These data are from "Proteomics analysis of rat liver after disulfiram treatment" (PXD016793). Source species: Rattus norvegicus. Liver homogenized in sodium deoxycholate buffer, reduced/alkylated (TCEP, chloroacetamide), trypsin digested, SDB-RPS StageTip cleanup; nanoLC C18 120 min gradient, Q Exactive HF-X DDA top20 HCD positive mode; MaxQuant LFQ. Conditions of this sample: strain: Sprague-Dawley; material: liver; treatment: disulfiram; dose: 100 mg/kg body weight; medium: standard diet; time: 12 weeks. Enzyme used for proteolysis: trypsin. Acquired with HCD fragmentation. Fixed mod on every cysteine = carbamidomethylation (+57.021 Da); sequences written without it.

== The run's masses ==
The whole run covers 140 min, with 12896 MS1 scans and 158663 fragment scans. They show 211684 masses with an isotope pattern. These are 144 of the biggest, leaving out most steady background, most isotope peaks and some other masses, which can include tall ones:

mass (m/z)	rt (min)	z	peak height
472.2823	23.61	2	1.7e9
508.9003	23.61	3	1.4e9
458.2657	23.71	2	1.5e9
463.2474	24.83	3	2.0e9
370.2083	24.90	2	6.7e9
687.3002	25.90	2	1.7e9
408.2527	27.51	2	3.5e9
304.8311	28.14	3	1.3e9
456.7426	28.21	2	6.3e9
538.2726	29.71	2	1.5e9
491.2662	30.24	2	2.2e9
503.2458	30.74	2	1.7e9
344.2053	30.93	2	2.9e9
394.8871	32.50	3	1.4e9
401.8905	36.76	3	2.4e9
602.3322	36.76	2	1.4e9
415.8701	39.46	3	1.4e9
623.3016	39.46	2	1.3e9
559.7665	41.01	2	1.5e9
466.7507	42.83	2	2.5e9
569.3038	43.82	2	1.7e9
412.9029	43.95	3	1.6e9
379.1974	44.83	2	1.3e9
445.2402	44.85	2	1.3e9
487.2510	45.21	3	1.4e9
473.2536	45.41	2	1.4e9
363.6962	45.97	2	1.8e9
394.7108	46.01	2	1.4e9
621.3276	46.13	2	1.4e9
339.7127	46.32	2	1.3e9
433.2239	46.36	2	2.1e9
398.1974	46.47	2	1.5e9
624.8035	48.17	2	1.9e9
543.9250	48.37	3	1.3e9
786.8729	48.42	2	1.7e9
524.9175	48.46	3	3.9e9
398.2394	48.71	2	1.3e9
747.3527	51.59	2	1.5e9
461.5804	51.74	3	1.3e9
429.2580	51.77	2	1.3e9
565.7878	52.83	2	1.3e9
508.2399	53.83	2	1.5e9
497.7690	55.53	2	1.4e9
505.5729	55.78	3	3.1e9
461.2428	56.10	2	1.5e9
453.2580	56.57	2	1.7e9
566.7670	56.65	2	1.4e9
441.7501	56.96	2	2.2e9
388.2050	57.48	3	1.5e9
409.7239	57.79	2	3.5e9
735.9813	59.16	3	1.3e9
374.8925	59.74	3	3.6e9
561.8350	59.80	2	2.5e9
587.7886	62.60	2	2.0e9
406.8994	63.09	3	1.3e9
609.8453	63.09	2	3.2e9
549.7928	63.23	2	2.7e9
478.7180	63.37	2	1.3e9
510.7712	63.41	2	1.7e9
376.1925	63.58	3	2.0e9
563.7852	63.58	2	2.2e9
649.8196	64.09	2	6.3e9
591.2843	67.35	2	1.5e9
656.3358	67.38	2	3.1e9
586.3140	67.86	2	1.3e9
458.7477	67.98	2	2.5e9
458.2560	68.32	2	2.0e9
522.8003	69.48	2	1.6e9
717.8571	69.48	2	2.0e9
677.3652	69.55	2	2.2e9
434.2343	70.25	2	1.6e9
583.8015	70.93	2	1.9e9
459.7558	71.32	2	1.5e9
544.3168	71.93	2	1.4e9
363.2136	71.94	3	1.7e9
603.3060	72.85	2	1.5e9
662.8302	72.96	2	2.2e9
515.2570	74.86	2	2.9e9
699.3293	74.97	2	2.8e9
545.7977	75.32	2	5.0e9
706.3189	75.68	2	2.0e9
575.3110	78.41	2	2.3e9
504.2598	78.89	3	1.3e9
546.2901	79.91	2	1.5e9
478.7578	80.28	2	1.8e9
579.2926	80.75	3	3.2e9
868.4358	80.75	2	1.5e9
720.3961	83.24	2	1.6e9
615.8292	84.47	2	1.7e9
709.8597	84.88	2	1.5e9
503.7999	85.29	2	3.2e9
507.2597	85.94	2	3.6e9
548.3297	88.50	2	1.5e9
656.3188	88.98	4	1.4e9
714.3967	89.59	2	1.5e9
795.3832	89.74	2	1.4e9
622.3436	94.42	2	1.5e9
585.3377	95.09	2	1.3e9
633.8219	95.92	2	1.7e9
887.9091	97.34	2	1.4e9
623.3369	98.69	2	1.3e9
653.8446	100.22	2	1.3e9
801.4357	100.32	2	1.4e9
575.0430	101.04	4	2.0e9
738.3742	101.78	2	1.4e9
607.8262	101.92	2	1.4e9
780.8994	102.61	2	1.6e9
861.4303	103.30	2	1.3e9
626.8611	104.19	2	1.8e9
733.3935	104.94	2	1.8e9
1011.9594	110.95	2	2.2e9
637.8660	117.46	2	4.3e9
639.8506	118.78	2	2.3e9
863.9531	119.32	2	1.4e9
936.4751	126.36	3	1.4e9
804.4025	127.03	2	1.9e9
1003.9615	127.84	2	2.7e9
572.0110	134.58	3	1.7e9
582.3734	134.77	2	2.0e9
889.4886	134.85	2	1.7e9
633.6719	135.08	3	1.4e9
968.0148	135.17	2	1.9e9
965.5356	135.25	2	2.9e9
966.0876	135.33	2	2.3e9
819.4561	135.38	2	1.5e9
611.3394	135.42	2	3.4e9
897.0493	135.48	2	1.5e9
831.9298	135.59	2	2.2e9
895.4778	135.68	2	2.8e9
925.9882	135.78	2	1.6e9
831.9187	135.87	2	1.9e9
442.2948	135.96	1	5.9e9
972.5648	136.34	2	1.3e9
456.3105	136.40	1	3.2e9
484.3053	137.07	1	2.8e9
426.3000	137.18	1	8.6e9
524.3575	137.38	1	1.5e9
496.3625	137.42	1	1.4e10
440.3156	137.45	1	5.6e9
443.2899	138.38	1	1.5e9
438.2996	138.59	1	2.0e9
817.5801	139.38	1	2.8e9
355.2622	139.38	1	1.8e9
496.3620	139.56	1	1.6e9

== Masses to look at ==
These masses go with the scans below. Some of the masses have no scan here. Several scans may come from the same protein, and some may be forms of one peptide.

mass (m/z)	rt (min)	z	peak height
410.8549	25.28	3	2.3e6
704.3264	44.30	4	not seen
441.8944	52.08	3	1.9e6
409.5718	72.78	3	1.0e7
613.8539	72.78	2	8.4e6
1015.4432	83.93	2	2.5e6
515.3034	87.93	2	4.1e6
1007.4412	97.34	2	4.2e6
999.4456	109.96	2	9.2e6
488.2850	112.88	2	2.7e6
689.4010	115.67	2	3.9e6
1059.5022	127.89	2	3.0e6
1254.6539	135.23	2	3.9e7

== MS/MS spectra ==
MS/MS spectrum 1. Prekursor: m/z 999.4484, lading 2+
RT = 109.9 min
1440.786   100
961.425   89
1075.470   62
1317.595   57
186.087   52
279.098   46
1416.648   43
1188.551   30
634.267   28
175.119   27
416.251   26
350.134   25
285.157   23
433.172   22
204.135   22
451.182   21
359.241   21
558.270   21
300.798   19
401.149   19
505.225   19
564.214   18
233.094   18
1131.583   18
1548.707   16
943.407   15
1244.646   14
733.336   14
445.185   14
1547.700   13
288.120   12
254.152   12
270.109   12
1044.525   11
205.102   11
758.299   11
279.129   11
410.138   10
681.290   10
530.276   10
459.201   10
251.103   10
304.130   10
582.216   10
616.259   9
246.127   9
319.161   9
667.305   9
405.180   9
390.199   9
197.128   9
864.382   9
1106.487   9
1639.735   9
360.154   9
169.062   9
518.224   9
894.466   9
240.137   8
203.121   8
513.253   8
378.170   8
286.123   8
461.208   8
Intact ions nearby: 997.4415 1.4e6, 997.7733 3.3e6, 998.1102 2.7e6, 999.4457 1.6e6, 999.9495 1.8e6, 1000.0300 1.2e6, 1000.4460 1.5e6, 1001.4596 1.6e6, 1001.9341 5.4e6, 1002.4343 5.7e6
Candidate: YDATMVEINPMVEDADGK
Conf.: 0.99
Could also be: nothing close
Fragment ions: 204.135 is y2, 319.161 is y3, 390.199 is y4, 505.225 is y5, 634.267 is y6, 733.336 is y7, 864.382 is y8, 961.425 is y9, 1075.470 is y10, 1188.551 is y11, 1317.595 is y12, 1416.648 is y13, 1547.700 is y14, 279.098 is b2, 350.134 is b3, 451.182 is b4, 582.216 is b5, 681.290 is b6, 616.259 is y6-H2O, 943.407 is y9-H2O, 433.172 is b4-H2O, 564.214 is b5-H2O, 251.103 is a2, 205.102 is TM-CO internal, 233.094 is TM internal, 270.109 is DAT-H2O internal, 286.123 is ATM-H2O internal, 288.120 is DAT internal, 304.130 is ATM internal, 461.208 is TMVE internal, 1548.707 is y14 13C

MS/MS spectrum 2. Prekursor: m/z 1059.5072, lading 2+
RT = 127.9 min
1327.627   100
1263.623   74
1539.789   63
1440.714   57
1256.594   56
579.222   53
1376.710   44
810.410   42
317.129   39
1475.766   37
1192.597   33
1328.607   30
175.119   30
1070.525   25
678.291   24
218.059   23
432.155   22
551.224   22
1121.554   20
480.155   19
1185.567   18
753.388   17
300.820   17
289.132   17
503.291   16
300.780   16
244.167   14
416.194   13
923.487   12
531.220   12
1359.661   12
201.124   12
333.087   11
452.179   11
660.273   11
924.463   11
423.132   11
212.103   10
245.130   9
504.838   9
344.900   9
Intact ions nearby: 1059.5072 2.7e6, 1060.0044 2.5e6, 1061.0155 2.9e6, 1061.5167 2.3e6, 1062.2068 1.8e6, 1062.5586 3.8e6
Candidate: FDCGVVIAADM[Oxidation]LGSYGSLAR
Conf.: 0.99
Could also be: nothing close
Fragment ions: 175.119 is y1, 503.291 is y5, 753.388 is y7, 810.410 is y8, 923.487 is y9, 1070.525 is y10, 1185.567 is y11, 1256.594 is y12, 1327.627 is y13, 1440.714 is y14, 1539.789 is y15, 423.132 is b3, 480.155 is b4, 579.222 is b5, 678.291 is b6, 1121.554 is y11-CH4SO, 1192.597 is y12-CH4SO, 1376.710 is y14-CH4SO, 660.273 is b6-H2O, 551.224 is a5, 201.124 is SL internal, 218.059 is CG internal, 317.129 is CGV internal, 333.087 is DCG internal, 416.194 is CGVV internal, 432.155 is DCGV internal

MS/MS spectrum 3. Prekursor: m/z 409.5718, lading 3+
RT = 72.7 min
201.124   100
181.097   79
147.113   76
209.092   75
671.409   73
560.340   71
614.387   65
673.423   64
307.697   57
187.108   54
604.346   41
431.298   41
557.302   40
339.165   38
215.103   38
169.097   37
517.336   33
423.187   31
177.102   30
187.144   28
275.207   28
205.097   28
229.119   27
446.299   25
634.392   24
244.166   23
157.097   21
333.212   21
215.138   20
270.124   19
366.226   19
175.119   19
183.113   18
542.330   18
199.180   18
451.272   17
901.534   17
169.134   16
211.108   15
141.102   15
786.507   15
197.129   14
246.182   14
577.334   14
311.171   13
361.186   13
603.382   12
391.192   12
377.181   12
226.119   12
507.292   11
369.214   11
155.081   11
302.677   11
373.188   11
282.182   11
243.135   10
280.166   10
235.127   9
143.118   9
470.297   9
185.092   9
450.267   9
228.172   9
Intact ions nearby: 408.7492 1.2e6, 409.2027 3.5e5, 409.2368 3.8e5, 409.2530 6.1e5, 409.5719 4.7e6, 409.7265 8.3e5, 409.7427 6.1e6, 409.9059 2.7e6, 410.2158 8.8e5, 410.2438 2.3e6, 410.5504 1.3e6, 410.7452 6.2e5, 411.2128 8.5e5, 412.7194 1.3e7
Candidate: EPVDIIEGVKK
Conf.: 0.99
Could also be: nothing close
Fragment ions: 147.113 is y1, 275.207 is y2, 431.298 is y4, 560.340 is y5, 673.423 is y6, 786.507 is y7, 901.534 is y8, 451.272 is y8(2+), 542.330 is y5-H2O, 209.092 is b2-H2O, 423.187 is b4-H2O

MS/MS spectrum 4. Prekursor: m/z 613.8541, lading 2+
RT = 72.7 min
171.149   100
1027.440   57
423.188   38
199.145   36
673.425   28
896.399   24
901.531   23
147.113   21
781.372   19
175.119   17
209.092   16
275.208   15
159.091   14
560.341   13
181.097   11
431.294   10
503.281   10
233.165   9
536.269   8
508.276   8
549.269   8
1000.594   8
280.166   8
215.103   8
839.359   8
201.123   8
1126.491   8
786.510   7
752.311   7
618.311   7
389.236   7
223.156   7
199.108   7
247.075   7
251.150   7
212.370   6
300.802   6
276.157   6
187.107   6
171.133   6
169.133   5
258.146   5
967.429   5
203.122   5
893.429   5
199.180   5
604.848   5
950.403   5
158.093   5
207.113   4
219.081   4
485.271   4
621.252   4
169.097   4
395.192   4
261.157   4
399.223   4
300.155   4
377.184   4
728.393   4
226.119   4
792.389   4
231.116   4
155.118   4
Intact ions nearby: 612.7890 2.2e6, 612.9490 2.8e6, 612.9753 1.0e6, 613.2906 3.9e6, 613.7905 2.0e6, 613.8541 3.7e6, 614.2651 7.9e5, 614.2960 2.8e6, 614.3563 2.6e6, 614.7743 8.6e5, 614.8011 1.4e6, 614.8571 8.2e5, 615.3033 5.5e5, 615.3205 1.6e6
Same neutral mass as scan 3, in a different charge state and at about the same time. Recurring here: that scan's y1, y2, y4, y5, y6, y7 and y8.
Candidate: EPVDIIEGVKK
Conf.: 0.99
Could also be: nothing close
Fragment ions: 147.113 is y1, 275.208 is y2, 431.294 is y4, 560.341 is y5, 673.425 is y6, 786.510 is y7, 901.531 is y8, 1000.594 is y9, 209.092 is b2-H2O, 423.188 is b4-H2O, 536.269 is b5-H2O, 199.108 is a2, 604.848 is prec-H2O(2+), 300.155 is IEG internal, 399.223 is IEGV internal

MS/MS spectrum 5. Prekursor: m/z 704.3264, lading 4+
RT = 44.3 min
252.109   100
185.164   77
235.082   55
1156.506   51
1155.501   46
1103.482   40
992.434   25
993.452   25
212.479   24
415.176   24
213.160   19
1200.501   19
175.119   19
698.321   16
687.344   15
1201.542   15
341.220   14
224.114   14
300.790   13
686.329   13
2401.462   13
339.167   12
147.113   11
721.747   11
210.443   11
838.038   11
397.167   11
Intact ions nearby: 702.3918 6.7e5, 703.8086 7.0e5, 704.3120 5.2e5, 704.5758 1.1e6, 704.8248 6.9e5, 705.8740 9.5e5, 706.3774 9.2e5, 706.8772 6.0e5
Candidate: unidentified

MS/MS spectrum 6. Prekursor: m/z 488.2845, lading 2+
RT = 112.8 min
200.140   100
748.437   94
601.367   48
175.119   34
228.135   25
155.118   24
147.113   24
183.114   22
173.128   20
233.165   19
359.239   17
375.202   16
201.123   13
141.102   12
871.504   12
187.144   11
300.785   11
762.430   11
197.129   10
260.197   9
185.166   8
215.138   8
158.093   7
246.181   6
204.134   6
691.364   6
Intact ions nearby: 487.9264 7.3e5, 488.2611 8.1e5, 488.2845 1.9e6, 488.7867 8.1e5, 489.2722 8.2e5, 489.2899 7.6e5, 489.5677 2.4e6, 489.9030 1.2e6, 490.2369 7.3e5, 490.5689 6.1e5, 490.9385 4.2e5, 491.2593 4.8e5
Candidate: NLFLEALR
Conf.: 0.90
Could also be: nothing close
Fragment ions: 175.119 is y1, 359.239 is y3, 601.367 is y5, 748.437 is y6, 228.135 is b2, 375.202 is b3, 158.093 is y1-NH3, 200.140 is a2

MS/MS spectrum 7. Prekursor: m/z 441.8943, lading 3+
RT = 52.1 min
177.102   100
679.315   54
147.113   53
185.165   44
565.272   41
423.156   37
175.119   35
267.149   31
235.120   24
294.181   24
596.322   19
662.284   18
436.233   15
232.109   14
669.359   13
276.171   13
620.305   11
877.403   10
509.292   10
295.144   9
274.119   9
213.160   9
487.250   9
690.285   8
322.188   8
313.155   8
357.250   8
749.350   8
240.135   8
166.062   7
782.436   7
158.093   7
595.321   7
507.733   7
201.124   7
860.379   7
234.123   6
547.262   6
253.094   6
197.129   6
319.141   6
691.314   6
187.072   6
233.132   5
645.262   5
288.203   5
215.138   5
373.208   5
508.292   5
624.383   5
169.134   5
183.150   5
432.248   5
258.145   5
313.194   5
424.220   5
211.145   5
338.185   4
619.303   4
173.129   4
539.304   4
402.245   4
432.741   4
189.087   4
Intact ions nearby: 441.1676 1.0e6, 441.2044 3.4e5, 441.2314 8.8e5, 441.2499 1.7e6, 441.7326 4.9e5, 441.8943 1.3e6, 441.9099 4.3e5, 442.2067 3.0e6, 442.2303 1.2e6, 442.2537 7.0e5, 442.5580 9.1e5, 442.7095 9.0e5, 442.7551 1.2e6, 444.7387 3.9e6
Candidate: VIPHQFDGGPEK
Conf.: 0.99
Could also be: nothing close
Fragment ions: 147.113 is y1, 373.208 is y3, 487.250 is y5, 749.350 is y7, 877.403 is y8, 507.733 is y9(2+), 213.160 is b2, 258.145 is y2-H2O, 860.379 is y8-NH3, 185.165 is a2

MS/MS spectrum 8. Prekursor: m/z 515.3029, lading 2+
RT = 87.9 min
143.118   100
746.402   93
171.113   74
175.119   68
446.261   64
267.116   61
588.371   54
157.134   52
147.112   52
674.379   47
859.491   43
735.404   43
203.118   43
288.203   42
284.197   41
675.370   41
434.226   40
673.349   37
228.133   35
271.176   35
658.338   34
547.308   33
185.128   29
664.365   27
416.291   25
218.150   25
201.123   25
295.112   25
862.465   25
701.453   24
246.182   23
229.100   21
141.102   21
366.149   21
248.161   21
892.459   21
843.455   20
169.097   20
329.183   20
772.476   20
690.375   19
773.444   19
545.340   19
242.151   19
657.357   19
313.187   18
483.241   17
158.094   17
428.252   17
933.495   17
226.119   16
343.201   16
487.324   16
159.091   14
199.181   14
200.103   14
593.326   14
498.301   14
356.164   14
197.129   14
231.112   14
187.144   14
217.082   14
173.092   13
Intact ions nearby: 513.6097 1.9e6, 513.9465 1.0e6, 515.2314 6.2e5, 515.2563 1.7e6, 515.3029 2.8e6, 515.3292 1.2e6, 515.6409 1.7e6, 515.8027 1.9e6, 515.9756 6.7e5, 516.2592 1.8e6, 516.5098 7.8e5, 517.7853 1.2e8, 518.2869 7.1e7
Candidate: GLLAQLSEAK
Conf.: 0.99
Could also be: nothing close
Fragment ions: 147.112 is y1, 218.150 is y2, 434.226 is y4, 547.308 is y5, 675.370 is y6, 746.402 is y7, 859.491 is y8, 171.113 is b2, 284.197 is b3, 201.123 is y2-NH3, 329.183 is y3-H2O, 657.357 is y6-H2O, 658.338 is y6-NH3, 143.118 is a2, 313.187 is LAQ internal
Probably mixed in: M[Oxidation]FAAFPTTK, 2+, precursor 515.26. Ions: 248.161 is y2, 295.112 is b2, 366.149 is b3, 446.261 is y4, 593.326 is y5, 664.365 is y6, 735.404 is y7

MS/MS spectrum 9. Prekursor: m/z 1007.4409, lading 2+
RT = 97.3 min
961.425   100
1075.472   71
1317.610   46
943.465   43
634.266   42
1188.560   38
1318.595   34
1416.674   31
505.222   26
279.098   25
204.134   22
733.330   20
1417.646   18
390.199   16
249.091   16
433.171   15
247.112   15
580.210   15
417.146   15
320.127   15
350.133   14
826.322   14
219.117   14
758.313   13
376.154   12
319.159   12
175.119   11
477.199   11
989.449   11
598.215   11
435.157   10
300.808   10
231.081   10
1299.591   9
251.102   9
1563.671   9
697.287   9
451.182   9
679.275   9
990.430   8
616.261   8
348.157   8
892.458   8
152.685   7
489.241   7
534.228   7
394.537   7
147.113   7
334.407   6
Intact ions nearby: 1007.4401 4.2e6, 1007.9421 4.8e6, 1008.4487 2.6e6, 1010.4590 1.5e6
Compared with scan 1, this peptide measures about 15.99 Da heavier. Shared peaks include scan 1's y5, y6, y7, y9, y10, y11, y12 and y13. Moved by the same mass: scan 1's b5 to 598.215, b6 to 697.287.
Candidate: YDATM[Oxidation]VEINPMVEDADGK
Conf.: 0.99
Could also be: nothing close
Fragment ions: 147.113 is y1, 204.134 is y2, 319.159 is y3, 390.199 is y4, 505.222 is y5, 634.266 is y6, 733.330 is y7, 961.425 is y9, 1075.472 is y10, 1188.560 is y11, 1317.610 is y12, 1416.674 is y13, 279.098 is b2, 350.133 is b3, 451.182 is b4, 598.215 is b5, 697.287 is b6, 826.322 is b7, 616.261 is y6-H2O, 1299.591 is y12-H2O, 433.171 is b4-H2O, 580.210 is b5-H2O, 679.275 is b6-H2O, 251.102 is a2, 219.117 is M[Oxidation]V-CO internal, 231.081 is TM[Oxidation]-H2O internal, 247.112 is M[Oxidation]V internal, 249.091 is TM[Oxidation] internal, 320.127 is ATM[Oxidation] internal, 348.157 is TM[Oxidation]V internal, 376.154 is M[Oxidation]VE internal, 435.157 is DATM[Oxidation] internal, 477.199 is TM[Oxidation]VE internal, 489.241 is M[Oxidation]VEI internal

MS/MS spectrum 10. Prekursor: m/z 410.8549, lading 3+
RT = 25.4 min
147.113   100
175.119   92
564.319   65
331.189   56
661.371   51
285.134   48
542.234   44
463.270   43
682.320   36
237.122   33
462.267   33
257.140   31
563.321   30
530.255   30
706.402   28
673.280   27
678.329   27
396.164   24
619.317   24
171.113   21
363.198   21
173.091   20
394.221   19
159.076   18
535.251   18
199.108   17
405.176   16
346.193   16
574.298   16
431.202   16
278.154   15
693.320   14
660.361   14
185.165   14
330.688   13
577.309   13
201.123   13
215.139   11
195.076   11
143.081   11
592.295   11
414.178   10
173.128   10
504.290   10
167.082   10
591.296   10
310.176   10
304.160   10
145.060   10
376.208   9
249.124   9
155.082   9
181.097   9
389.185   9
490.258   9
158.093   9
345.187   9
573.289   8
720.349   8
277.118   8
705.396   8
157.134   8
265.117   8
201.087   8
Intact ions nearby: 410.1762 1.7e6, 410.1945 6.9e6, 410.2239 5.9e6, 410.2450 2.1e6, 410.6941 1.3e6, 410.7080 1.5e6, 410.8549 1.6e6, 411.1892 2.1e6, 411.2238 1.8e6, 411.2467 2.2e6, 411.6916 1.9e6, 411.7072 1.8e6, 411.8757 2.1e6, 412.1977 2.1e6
Candidate: GSGAQHYPEER
Conf.: 0.75
Could also be: nothing close
Fragment ions: 175.119 is y1, 304.160 is y2, 530.255 is y4, 693.320 is y5, 145.060 is b2, 158.093 is y1-NH3, 405.176 is prec-NH3(3+)

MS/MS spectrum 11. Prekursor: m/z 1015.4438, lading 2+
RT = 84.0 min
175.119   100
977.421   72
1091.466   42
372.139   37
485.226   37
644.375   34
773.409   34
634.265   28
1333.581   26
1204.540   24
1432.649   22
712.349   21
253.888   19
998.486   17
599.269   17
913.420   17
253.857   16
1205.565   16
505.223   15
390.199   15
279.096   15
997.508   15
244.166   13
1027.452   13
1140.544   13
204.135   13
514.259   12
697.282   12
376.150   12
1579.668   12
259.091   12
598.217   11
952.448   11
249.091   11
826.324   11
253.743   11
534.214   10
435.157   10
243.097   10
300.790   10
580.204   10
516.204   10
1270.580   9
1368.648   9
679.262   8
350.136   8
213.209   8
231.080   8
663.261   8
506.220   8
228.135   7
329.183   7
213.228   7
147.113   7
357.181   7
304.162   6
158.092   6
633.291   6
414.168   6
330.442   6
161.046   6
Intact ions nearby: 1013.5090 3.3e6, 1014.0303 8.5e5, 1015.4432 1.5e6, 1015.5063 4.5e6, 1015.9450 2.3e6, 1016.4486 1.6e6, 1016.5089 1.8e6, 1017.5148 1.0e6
Against scan 9, this peptide measures about 16.01 Da heavier. Shared peaks include scan 9's b5, b6, b7, y1, y2, y4, y5 and y6. Shifted by that mass: scan 9's y9 to 977.421, y10 to 1091.466, y11 to 1204.540, y13 to 1432.649.
Candidate: YDATM[Oxidation]VEINPM[Oxidation]VEDADGK
Conf.: 0.99
Could also be: nothing close
Fragment ions: 147.113 is y1, 204.135 is y2, 390.199 is y4, 505.223 is y5, 634.265 is y6, 977.421 is y9, 1091.466 is y10, 1204.540 is y11, 1333.581 is y12, 1432.649 is y13, 1579.668 is y14, 279.096 is b2, 350.136 is b3, 598.217 is b5, 697.282 is b6, 826.324 is b7, 913.420 is y9-CH4SO, 1140.544 is y11-CH4SO, 534.214 is b5-CH4SO, 580.204 is b5-H2O, 679.262 is b6-H2O, 376.150 is M[Oxidation]VE internal

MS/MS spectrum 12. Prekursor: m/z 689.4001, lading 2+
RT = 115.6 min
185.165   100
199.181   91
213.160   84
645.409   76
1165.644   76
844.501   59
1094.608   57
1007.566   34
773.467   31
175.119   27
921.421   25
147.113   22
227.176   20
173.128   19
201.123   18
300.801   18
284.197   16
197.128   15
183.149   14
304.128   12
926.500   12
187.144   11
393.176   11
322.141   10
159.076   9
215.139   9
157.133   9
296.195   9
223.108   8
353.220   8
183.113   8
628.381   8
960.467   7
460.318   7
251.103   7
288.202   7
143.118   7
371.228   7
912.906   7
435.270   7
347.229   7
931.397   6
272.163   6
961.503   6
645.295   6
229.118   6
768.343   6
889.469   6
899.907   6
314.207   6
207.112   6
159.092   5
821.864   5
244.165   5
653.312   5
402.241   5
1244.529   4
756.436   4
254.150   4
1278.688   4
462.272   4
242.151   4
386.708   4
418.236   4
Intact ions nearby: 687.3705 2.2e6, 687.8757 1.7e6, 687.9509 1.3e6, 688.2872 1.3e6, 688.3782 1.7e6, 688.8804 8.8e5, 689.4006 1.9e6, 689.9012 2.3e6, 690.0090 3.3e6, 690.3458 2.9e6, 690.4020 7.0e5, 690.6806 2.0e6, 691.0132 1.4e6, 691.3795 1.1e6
Candidate: VLASYAQPIFLR
Conf.: 0.99
Could also be: nothing close
Fragment ions: 175.119 is y1, 288.202 is y2, 435.270 is y3, 645.409 is y5, 773.467 is y6, 844.501 is y7, 1007.566 is y8, 1094.608 is y9, 1165.644 is y10, 213.160 is b2, 284.197 is b3, 371.228 is b4, 628.381 is y5-NH3, 756.436 is y6-NH3, 353.220 is b4-H2O, 926.500 is b9-NH3, 185.165 is a2, 159.076 is AS internal, 223.108 is SY-CO internal, 251.103 is SY internal, 304.128 is ASY-H2O internal, 322.141 is ASY internal, 393.176 is ASYA internal

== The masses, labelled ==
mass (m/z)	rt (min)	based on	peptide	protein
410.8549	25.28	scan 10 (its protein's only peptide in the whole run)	GSGAQHYPEER (uncertain)	Sltm, if the peptide is right (rests on one peptide)
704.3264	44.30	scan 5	unknown	-
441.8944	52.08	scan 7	VIPHQFDGGPEK	Evi5
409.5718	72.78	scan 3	EPVDIIEGVKK	Sucla2
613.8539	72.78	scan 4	EPVDIIEGVKK	Sucla2
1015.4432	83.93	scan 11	YDATM[Oxidation]VEINPM[Oxidation]VEDADGK	Sucla2
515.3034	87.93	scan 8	GLLAQLSEAK	Evi5
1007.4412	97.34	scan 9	YDATM[Oxidation]VEINPMVEDADGK	Sucla2
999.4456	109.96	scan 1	YDATMVEINPMVEDADGK	Sucla2
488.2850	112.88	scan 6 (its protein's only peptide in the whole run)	NLFLEALR	Pycard (rests on one peptide)
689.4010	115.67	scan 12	VLASYAQPIFLR	Slc27a1
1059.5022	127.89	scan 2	FDCGVVIAADM[Oxidation]LGSYGSLAR	Psmb4
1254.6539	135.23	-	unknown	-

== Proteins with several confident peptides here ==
- Scans 1, 3, 4, 9 and 11: 2 peptides of Succinate--CoA ligase [ADP-forming] subunit beta, mitochondrial (Sucla2, F1LM47). These scans cover residues 191-201 and 235-252 of its 448 residues.
- Scans 7 and 8: 2 peptides of Ecotropic viral integration site 5 (Evi5, A0A8I5ZM01). These scans cover residues 410-421 and 712-721 of its 897 residues.